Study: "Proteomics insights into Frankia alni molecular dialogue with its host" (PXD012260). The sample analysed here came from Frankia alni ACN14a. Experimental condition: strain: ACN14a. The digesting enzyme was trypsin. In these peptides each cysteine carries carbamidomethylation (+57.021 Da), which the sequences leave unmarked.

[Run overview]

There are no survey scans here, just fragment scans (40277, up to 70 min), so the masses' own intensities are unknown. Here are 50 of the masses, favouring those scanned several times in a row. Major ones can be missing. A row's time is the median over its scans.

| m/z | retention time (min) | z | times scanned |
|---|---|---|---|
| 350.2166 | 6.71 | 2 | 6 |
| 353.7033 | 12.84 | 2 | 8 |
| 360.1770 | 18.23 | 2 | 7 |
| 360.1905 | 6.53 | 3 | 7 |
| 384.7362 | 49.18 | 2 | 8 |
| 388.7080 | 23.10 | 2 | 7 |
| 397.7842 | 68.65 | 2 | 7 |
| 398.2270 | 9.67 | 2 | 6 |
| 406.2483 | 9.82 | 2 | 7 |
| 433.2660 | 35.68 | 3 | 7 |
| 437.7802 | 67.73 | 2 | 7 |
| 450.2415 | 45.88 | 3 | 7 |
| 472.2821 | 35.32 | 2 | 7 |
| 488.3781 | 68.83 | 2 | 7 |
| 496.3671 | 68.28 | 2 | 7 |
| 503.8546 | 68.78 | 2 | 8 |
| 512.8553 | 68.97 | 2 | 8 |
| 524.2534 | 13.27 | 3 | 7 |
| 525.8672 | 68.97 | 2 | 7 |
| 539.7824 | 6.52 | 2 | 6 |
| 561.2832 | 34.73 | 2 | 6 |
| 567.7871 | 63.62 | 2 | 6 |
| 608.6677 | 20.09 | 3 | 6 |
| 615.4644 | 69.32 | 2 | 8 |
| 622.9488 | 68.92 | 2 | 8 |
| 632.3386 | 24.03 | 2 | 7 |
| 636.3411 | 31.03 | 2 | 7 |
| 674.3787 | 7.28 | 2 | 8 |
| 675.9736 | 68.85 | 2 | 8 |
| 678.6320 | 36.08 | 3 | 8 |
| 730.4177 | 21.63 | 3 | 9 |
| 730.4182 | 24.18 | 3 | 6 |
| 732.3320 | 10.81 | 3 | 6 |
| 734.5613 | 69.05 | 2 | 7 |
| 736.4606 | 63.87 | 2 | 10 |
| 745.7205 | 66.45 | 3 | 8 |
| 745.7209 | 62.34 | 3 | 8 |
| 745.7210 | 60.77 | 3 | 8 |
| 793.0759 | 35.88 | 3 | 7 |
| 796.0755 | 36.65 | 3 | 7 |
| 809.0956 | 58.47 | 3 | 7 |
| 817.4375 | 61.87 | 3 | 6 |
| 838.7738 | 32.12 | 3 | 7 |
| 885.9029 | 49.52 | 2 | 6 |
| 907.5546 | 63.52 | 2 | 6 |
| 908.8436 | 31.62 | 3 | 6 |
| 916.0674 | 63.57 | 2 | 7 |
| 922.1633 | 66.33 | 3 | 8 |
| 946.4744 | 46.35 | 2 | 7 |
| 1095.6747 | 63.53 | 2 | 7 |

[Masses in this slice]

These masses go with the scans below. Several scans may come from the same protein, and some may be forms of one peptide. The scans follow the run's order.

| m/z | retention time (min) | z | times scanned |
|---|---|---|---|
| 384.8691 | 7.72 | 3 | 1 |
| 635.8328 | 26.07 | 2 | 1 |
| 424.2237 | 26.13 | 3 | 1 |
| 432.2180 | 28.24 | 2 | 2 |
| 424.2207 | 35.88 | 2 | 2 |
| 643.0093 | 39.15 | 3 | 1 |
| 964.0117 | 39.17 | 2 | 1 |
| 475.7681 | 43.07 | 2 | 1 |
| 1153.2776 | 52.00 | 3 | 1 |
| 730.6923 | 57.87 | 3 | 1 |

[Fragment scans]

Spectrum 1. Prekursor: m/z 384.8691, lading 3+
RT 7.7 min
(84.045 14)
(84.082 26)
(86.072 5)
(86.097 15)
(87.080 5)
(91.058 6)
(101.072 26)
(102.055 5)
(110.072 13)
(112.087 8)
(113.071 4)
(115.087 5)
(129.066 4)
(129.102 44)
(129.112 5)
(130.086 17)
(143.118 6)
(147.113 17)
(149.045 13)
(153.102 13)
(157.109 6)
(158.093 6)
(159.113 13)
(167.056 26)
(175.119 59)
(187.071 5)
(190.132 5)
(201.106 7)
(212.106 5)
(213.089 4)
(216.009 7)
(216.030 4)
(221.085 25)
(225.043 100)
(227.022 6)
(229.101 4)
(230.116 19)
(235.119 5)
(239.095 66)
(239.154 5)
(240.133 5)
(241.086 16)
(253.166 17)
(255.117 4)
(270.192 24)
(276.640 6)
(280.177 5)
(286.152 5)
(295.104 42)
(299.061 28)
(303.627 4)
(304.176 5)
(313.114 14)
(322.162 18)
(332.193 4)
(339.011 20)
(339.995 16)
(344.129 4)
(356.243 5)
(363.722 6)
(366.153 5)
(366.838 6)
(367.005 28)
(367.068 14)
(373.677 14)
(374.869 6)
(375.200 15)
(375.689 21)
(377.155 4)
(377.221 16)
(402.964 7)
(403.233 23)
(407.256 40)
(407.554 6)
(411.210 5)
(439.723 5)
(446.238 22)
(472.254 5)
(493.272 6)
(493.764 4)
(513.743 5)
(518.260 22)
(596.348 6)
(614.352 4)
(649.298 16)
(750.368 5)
Explained peaks: 84.045 is Imm-Q-NH3, 84.082 is Imm-K-NH3, 86.097 is Imm-L/I, 101.072 is Imm-Q, 110.072 is Imm-H, 112.087 is Imm-R-NH3, 129.102 is y1-H2O, 129.112 is Imm-R, 130.086 is y1-NH3, 147.113 is y1, 253.166 is b2-NH3, 270.192 is b2, 332.193 is y3, 344.129 is int PMD, 373.677 is y7^2+, 375.689 is b6^2+, 403.233 is y4, 407.256 is b3, 411.210 is b7^2+, 439.723 is b8^2+, 518.260 is y5, 649.298 is y6, 750.368 is b6
Possible peptides:
  IRHPMDAGQK	99%
From: Cob(I)yrinic acid a,c-diamide adenosyltransferase (cobO, Q0RJE1)

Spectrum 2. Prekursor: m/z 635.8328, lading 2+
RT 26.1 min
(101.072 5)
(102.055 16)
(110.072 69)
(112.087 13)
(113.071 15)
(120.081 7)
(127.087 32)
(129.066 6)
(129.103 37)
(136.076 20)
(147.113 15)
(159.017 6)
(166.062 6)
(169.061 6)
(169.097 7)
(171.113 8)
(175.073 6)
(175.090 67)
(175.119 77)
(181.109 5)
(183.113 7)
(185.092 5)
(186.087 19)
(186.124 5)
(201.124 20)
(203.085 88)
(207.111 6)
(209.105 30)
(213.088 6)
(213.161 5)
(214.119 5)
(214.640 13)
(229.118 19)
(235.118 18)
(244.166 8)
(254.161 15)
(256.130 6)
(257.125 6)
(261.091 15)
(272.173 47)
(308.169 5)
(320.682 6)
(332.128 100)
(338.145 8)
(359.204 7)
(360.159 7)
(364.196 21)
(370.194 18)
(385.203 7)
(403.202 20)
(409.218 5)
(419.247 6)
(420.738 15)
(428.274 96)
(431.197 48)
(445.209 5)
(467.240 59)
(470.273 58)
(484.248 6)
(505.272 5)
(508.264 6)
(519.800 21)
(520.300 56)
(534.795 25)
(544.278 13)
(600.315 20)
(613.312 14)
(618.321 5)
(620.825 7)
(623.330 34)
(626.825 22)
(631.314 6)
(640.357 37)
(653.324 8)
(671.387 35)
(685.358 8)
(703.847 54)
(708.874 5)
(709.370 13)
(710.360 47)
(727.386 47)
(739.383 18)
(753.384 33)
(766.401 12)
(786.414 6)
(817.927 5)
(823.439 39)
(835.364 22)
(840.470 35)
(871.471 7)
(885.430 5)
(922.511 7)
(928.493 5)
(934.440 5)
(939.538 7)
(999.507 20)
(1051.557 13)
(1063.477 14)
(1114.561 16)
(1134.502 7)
Explained peaks: 102.055 is Imm-E, 112.087 is Imm-R-NH3, 175.090 is a2, 175.119 is y1, 183.113 is int LS-H2O, 185.092 is int SP, 201.124 is int LS, 203.085 is b2, 213.088 is int PD, 213.161 is int VL, 229.118 is int EV, 254.161 is y2-H2O, 261.091 is int ME, 272.173 is y2, 320.682 is y5^2+, 332.128 is b3, 360.159 is int MEV, 364.196 is y6^2+, 403.202 is a4, 420.738 is y7^2+, 428.274 is y3, 431.197 is b4, 470.273 is y8^2+, 534.795 is y9^2+, 544.278 is b5, 600.315 is y10^2+, 623.330 is y5-NH3, 626.825 is p-H2O^2+, 631.314 is b6, 640.357 is y5, 709.370 is y6-H2O, 710.360 is b7-H2O, 727.386 is y6, 823.439 is y7-NH3, 840.470 is y7, 922.511 is y8-NH3, 939.538 is y8, 1051.557 is y9-NH3
Possible peptides:
  AMEVLSPDRPR	99%
From: LexA repressor (lexA, Q0RDY1)

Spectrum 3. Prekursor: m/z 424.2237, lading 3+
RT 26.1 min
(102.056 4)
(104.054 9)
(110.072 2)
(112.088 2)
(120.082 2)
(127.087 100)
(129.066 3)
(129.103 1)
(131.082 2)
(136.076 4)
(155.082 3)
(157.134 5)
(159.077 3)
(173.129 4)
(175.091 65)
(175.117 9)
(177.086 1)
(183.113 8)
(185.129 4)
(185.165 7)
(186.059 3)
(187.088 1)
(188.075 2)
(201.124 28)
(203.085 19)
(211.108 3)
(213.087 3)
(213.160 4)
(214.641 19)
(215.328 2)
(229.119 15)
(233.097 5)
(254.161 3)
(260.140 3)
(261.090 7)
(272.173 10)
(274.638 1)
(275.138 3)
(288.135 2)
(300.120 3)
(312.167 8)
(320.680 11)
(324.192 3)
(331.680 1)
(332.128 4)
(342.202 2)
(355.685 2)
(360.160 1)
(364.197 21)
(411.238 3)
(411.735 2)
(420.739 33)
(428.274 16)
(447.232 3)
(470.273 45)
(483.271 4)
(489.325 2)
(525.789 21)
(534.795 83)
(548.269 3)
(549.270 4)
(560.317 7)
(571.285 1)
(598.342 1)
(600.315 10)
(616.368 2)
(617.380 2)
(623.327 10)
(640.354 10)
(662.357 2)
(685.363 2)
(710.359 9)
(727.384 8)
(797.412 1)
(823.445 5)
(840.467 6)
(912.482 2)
Same neutral mass as scan 2, in a different charge state and at about the same time. Recurring here: scan 2's y5^2+, y6, y6^2+, y7, y7^2+, y8^2+, y9^2+ and y10^2+.
Explained peaks: 102.056 is Imm-E, 104.054 is Imm-M, 112.088 is Imm-R-NH3, 173.129 is int LS-CO, 175.091 is a2, 175.117 is y1, 183.113 is int LS-H2O, 185.165 is int VL-CO, 201.124 is int LS, 203.085 is b2, 211.108 is int EV-H2O, 213.087 is int PD, 213.160 is int VL, 214.641 is y3^2+, 229.119 is int EV, 233.097 is int ME-CO, 254.161 is y2-H2O, 261.090 is int ME, 272.173 is y2, 300.120 is int SPD, 312.167 is y5-NH3^2+, 320.680 is y5^2+, 324.192 is int EVL-H2O, 332.128 is b3, 342.202 is int EVL, 355.685 is y6-NH3^2+, 360.160 is int MEV, 364.197 is y6^2+, 411.735 is y7-H2O^2+, 420.739 is y7^2+, 428.274 is y3, 470.273 is y8^2+, 525.789 is y9-H2O^2+, 534.795 is y9^2+, 600.315 is y10^2+, 623.327 is y5-NH3, 640.354 is y5, 710.359 is b7-H2O, 727.384 is y6, 823.445 is y7-NH3, 840.467 is y7
Possible peptides:
  AMEVLSPDRPR	99%
From: LexA repressor (lexA, Q0RDY1)

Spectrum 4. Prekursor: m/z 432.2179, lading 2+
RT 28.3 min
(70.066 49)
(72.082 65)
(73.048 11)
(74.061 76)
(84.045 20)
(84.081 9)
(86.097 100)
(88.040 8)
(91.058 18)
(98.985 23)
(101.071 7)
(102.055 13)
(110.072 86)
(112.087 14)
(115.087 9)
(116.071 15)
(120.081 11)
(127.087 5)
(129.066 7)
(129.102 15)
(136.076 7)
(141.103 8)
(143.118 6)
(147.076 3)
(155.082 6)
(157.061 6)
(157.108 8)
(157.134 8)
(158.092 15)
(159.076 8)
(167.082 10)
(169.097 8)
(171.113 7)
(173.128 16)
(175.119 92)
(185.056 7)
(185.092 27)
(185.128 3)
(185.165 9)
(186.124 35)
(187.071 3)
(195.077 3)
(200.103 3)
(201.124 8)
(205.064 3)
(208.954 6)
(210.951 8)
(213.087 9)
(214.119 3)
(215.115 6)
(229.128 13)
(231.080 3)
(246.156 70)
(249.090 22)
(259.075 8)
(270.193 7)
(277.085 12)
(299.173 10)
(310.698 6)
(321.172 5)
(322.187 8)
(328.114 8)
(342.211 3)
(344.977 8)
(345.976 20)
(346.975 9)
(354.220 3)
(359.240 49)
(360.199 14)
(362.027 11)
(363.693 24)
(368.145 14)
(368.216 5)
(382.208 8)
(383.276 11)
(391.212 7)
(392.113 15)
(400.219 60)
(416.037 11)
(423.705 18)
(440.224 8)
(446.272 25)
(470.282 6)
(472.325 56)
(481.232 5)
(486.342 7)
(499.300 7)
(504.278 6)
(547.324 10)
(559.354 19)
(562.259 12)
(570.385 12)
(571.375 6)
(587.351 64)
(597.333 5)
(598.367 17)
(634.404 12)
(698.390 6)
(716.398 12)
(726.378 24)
Explained peaks: 84.045 is Imm-E-H2O, 86.097 is Imm-L/I, 88.040 is Imm-D, 102.055 is Imm-E, 112.087 is Imm-R-NH3, 157.108 is y1-H2O, 158.092 is y1-NH3, 175.119 is y1, 213.087 is b2-CH4SO, 229.128 is y2-NH3, 246.156 is y2, 249.090 is a2, 259.075 is b2-H2O, 277.085 is b2, 328.114 is b3-CH4SO, 342.211 is y3-NH3, 359.240 is y3, 392.113 is b3, 400.219 is p-CH4SO^2+, 423.705 is p-NH3^2+, 472.325 is y4, 587.351 is y5, 698.390 is y6-H2O, 716.398 is y6
Possible peptides:
  M(+15.99)EDLLAR	55%
  M(+15.99)DELLAR	20%

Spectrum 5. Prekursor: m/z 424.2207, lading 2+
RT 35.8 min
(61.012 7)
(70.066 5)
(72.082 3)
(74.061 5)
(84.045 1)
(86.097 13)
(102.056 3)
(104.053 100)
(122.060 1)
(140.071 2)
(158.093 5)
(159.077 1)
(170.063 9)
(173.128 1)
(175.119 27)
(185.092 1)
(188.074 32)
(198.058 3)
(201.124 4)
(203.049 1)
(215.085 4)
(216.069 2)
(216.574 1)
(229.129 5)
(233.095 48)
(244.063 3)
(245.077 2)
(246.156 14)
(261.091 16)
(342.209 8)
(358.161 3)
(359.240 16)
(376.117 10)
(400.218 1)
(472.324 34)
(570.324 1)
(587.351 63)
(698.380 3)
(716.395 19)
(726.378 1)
Explained peaks: 84.045 is Imm-E-H2O, 86.097 is Imm-L/I, 102.056 is Imm-E, 104.053 is Imm-M, 158.093 is y1-NH3, 175.119 is y1, 229.129 is y2-NH3, 233.095 is a2, 245.077 is int ED, 246.156 is y2, 261.091 is b2, 358.161 is int EDL, 359.240 is y3, 376.117 is b3, 472.324 is y4, 570.324 is y5-NH3, 587.351 is y5, 698.380 is y6-H2O, 716.395 is y6
Possible peptides:
  MEDLLAR	75%

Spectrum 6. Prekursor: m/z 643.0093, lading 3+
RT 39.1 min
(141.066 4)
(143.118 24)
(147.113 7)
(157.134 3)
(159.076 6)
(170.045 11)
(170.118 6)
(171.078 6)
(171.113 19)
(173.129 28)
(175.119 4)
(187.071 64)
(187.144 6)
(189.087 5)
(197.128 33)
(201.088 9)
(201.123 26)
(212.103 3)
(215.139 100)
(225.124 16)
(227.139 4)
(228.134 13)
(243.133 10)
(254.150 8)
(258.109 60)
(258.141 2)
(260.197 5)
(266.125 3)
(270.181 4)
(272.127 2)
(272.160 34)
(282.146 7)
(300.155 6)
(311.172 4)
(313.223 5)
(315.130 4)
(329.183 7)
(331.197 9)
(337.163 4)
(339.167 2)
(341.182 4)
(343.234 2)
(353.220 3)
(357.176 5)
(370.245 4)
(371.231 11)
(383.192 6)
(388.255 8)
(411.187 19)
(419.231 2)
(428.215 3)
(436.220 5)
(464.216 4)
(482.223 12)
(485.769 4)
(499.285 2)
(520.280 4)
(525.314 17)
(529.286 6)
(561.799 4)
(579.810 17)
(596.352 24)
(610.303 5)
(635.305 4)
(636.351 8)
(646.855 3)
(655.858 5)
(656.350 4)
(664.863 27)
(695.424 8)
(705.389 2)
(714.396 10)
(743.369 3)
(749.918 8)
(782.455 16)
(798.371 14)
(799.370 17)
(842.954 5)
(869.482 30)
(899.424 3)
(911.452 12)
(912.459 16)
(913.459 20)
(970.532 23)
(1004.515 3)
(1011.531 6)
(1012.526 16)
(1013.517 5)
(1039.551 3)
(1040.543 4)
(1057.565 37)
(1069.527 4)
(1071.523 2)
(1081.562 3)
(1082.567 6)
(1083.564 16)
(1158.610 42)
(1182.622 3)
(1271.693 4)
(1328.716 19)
Explained peaks: 143.118 is int IG-CO, 147.113 is y1, 159.076 is int GE-CO, 171.078 is int TS-H2O, 171.113 is int IG, 187.071 is int GE, 189.087 is int TS, 201.088 is int EA, 215.139 is a2, 225.124 is b2-H2O, 228.134 is int AVG, 243.133 is b2, 258.109 is int GEA, 260.197 is y2, 266.125 is int HQ, 270.181 is int VGL, 272.160 is a3, 282.146 is b3-H2O, 300.155 is b3, 337.163 is int AHQ, 357.176 is int GEAV, 370.245 is y3-H2O, 371.231 is y3-NH3, 388.255 is y3, 411.187 is b4-H2O, 482.223 is b5-H2O, 485.769 is y9^2+, 520.280 is y10-H2O^2+, 525.314 is y4, 529.286 is y10^2+, 579.810 is y11^2+, 596.352 is y5, 636.351 is y12^2+, 655.858 is y13-H2O^2+, 656.350 is y13-NH3^2+, 664.863 is y13^2+, 695.424 is y6, 705.389 is y14-H2O^2+, 714.396 is y14^2+, 749.918 is y15^2+, 782.455 is y7, 842.954 is y17^2+, 869.482 is y8, 970.532 is y9, 1039.551 is y10-H2O, 1057.565 is y10, 1158.610 is y11, 1271.693 is y12, 1328.716 is y13
Possible peptides:
  EIGEAVGLTSTSSVAHQLK	99%
From: LexA repressor (lexA, Q0RDY1)

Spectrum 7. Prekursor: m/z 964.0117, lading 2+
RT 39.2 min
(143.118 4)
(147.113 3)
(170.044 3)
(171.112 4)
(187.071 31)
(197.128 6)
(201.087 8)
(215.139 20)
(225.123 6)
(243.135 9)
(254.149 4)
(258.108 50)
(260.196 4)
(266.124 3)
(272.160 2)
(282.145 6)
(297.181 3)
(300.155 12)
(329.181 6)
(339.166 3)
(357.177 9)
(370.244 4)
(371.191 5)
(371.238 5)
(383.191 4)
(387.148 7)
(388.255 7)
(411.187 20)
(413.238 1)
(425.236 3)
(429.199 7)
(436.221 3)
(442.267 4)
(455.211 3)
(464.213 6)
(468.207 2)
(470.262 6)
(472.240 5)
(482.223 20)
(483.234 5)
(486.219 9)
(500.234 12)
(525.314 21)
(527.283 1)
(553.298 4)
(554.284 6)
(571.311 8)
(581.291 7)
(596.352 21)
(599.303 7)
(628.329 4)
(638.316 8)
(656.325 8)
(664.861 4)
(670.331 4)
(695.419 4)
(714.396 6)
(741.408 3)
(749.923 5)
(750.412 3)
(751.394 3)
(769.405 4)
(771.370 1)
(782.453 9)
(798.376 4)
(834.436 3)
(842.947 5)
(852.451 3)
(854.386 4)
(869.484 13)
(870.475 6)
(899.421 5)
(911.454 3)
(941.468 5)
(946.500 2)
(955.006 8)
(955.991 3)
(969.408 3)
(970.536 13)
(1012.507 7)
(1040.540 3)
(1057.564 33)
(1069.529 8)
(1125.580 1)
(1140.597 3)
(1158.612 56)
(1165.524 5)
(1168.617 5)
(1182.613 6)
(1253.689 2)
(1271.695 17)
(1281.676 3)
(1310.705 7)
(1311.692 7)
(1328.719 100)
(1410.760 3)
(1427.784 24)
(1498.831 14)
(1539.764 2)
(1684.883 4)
The same neutral mass as scan 6, in a different charge state and at about the same time. The peaks in common include that scan's y9, y10, y11, y12, y13, y13^2+, y14^2+ and y17^2+.
Explained peaks: 143.118 is int IG-CO, 147.113 is y1, 171.112 is int IG, 187.071 is int GE, 201.087 is int EA, 215.139 is a2, 225.123 is b2-H2O, 243.135 is b2, 258.108 is int GEA, 260.196 is y2, 266.124 is int HQ, 272.160 is a3, 282.145 is b3-H2O, 300.155 is b3, 357.177 is int GEAV, 370.244 is y3-H2O, 371.191 is int IGEA, 388.255 is y3, 411.187 is b4-H2O, 429.199 is b4, 472.240 is a5, 482.223 is b5-H2O, 500.234 is b5, 525.314 is y4, 571.311 is a6, 581.291 is b6-H2O, 596.352 is y5, 599.303 is b6, 628.329 is a7, 638.316 is b7-H2O, 656.325 is b7, 664.861 is y13^2+, 695.419 is y6, 714.396 is y14^2+, 741.408 is y15-NH3^2+, 751.394 is b8-H2O, 769.405 is b8, 782.453 is y7, 834.436 is y17-NH3^2+, 842.947 is y17^2+, 852.451 is b9-H2O, 869.484 is y8, 955.006 is p-H2O^2+, 970.536 is y9, 1057.564 is y10, 1140.597 is y11-H2O, 1158.612 is y11, 1253.689 is y12-H2O, 1271.695 is y12, 1310.705 is y13-H2O, 1311.692 is y13-NH3, 1328.719 is y13, 1410.760 is y14-NH3, 1427.784 is y14, 1498.831 is y15, 1539.764 is b16, 1684.883 is y17
Possible peptides:
  EIGEAVGLTSTSSVAHQLK	99%
From: LexA repressor (lexA, Q0RDY1)

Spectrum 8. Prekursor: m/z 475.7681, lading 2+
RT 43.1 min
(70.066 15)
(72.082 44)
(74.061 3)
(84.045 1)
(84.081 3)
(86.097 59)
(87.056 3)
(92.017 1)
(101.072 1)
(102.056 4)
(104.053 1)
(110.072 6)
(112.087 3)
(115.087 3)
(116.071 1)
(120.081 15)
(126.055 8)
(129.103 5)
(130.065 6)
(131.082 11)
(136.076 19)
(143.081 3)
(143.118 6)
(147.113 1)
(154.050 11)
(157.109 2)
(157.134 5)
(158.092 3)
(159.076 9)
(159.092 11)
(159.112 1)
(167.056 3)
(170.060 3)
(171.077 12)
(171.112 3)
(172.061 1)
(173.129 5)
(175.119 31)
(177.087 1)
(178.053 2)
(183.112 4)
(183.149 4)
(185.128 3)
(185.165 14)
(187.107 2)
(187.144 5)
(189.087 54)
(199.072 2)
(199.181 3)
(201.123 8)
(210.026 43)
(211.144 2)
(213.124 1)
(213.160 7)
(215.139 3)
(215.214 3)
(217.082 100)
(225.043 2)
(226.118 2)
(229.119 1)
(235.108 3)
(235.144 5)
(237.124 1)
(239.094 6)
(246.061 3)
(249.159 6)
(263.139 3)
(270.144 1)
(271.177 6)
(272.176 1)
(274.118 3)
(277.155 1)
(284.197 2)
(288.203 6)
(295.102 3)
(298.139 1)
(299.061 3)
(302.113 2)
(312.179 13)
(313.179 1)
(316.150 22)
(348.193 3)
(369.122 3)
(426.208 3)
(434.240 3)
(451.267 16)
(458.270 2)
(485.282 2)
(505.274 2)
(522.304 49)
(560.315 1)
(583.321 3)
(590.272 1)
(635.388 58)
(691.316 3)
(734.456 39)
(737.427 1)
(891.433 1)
Explained peaks: 72.082 is Imm-V, 84.045 is Imm-E-H2O, 86.097 is Imm-L/I, 102.056 is Imm-E, 112.087 is Imm-R-NH3, 136.076 is Imm-Y, 157.109 is y1-H2O, 157.134 is int LA-CO, 158.092 is y1-NH3, 175.119 is y1, 185.128 is int LA, 185.165 is int VL-CO, 189.087 is a2, 199.072 is b2-H2O, 201.123 is int EV-CO, 213.160 is int VL, 217.082 is b2, 229.119 is int EV, 235.108 is int AY, 249.159 is int YL-CO, 271.177 is y2-NH3, 277.155 is int YL, 284.197 is int VLA, 288.203 is y2, 298.139 is b3-H2O, 316.150 is b3, 348.193 is int LAY, 434.240 is y3-NH3, 451.267 is y3, 505.274 is y4-NH3, 522.304 is y4, 635.388 is y5, 734.456 is y6
Possible peptides:
  SEVLAYLR	99%
From: Uncharacterized protein (FRAAL2223, Q0RNL4)

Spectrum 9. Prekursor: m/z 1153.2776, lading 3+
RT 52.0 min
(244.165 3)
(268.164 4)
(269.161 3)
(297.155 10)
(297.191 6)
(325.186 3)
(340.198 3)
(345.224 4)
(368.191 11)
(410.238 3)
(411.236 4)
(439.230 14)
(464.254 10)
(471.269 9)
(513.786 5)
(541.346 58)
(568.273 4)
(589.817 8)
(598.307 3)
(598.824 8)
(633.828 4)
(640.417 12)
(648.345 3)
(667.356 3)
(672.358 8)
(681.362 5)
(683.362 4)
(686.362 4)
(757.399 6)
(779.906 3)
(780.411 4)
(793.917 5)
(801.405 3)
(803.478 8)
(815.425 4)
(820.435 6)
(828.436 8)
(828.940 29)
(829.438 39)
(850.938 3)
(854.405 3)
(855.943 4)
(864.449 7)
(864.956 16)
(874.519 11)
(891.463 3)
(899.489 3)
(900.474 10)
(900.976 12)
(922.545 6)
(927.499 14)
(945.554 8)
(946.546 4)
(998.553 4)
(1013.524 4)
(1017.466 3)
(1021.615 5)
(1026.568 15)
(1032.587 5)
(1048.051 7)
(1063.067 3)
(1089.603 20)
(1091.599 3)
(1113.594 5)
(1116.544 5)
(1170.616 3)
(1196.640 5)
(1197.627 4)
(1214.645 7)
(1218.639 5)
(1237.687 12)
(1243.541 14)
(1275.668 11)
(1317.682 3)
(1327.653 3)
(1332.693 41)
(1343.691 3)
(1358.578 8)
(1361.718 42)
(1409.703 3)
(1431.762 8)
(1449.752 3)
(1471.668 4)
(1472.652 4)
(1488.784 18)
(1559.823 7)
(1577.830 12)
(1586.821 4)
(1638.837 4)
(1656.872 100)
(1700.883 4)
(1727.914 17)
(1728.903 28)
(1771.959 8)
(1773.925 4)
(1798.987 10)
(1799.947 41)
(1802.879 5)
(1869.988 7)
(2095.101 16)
Explained peaks: 297.155 is int PGAA, 325.186 is int PAGV, 345.224 is y3, 368.191 is int PGAAA, 439.230 is int PGAAAA, 464.254 is b10^2+, 471.269 is b4, 513.786 is b11^2+, 541.346 is y5, 598.824 is b13-H2O^2+, 640.417 is y6, 672.358 is b14-H2O^2+, 681.362 is b14^2+, 686.362 is b7, 757.399 is b8, 780.411 is y17^2+, 793.917 is b17^2+, 803.478 is y7, 820.435 is b18-H2O^2+, 828.436 is b9, 828.940 is y18^2+, 829.438 is b18^2+, 855.943 is b19-H2O^2+, 864.449 is y19^2+, 864.956 is b19^2+, 874.519 is y8, 891.463 is b20-H2O^2+, 900.474 is b20^2+, 900.976 is b20^2+ M+1, 927.499 is b10, 945.554 is y9, 1026.568 is b11, 1032.587 is y10, 1048.051 is y24^2+, 1089.603 is y11, 1113.594 is b12, 1196.640 is b13-H2O, 1197.627 is b13-NH3, 1214.645 is b13, 1218.639 is y12, 1275.668 is y13, 1332.693 is y14, 1343.691 is b14-H2O, 1361.718 is b14, 1431.762 is y15, 1449.752 is y33^2+, 1488.784 is y16, 1559.823 is y17, 1586.821 is b17, 1638.837 is y18-H2O, 1656.872 is y18, 1727.914 is y19, 1728.903 is b19, 1799.947 is b20, 1869.988 is y21, 2095.101 is y24
Possible peptides:
  RKADSGAAAVVSTFPGAAAAPAGVGGEGSAAYVPVLGR with an M+2 precursor	99%
From: LexA repressor (lexA, Q0RDY1)

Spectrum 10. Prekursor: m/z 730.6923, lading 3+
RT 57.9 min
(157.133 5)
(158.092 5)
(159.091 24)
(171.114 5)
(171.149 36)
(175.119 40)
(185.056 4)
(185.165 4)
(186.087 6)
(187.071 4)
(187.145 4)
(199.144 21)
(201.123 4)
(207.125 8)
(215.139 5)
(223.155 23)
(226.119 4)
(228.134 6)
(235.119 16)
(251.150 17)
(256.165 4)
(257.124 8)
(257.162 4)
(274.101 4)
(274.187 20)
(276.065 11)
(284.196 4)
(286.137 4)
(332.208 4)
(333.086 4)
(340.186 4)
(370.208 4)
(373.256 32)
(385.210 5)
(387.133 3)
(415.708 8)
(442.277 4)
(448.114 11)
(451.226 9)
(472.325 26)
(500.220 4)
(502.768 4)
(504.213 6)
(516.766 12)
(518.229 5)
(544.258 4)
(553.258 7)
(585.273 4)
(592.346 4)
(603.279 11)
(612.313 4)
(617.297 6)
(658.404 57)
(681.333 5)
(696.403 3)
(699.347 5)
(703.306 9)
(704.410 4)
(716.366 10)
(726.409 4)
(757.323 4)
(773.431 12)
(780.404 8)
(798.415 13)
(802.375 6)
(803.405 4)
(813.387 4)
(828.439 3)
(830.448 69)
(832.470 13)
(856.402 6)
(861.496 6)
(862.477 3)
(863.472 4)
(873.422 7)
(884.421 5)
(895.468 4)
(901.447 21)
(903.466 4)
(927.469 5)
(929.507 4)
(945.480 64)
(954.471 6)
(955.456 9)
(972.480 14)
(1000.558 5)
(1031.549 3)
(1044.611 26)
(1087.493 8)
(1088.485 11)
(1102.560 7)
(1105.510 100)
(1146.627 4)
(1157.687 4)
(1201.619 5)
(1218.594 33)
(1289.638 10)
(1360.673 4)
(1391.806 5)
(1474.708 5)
Explained peaks: 158.092 is y1-NH3, 159.091 is Imm-W, 171.149 is a2, 175.119 is y1, 186.087 is int NA, 187.071 is int GE, 199.144 is b2, 228.134 is int IN, 256.165 is b3, 257.124 is int NAA, 257.162 is y2-NH3, 274.101 is int GES, 274.187 is y2, 276.065 is int CD, 333.086 is int CDG, 370.208 is int INAA, 373.256 is y3, 385.210 is b4, 448.114 is int CDGD, 472.325 is y4, 544.258 is y9-H2O^2+, 553.258 is y9^2+, 585.273 is b6-H2O, 603.279 is b6, 658.404 is y5, 716.366 is b7, 773.431 is y6, 813.387 is b8-NH3, 830.448 is y7, 884.421 is b9-NH3, 901.447 is b9, 927.469 is y8-H2O, 945.480 is y8, 954.471 is b10-H2O, 955.456 is b10-NH3, 972.480 is b10, 1087.493 is y9-H2O, 1088.485 is y9-NH3, 1105.510 is y9, 1218.594 is y10, 1289.638 is y11, 1360.673 is y12, 1474.708 is y13
Possible peptides:
  VVGESMINAAICDGDWVVVR	99%
From: LexA repressor (lexA, Q0RDY1)
Probable second peptide in the scan: LAGLGLTLPPVASPAGAYVPAVR [z=3] - 442.277 is y4, 704.410 is y6, 832.470 is y8, 1000.558 is y10

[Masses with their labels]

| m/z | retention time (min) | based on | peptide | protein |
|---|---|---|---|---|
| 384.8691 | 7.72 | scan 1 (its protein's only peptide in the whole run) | IRHPMDAGQK | cobO (rests on one peptide) |
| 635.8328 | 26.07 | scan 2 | AMEVLSPDRPR | lexA |
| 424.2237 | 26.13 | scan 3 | AMEVLSPDRPR | lexA |
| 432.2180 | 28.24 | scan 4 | M(+15.99)EDLLAR (uncertain) | - |
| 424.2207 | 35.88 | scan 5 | MEDLLAR (uncertain) | - |
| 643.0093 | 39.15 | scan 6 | EIGEAVGLTSTSSVAHQLK | lexA |
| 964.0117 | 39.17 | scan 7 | EIGEAVGLTSTSSVAHQLK | lexA |
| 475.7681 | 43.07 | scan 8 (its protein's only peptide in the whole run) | SEVLAYLR | Uncharacterized protein (Q0RNL4) (rests on one peptide) |
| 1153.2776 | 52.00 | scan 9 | RKADSGAAAVVSTFPGAAAAPAGVGGEGSAAYVPVLGR with an M+2 precursor | lexA |
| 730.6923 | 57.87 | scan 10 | VVGESMINAAICDGDWVVVR | lexA |

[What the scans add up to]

- Scans 2, 3, 6, 7, 9 and 10: 4 peptides of LexA repressor (lexA, Q0RDY1). These scans cover residues 56-74, 91-139 and 173-192 of its 253 residues.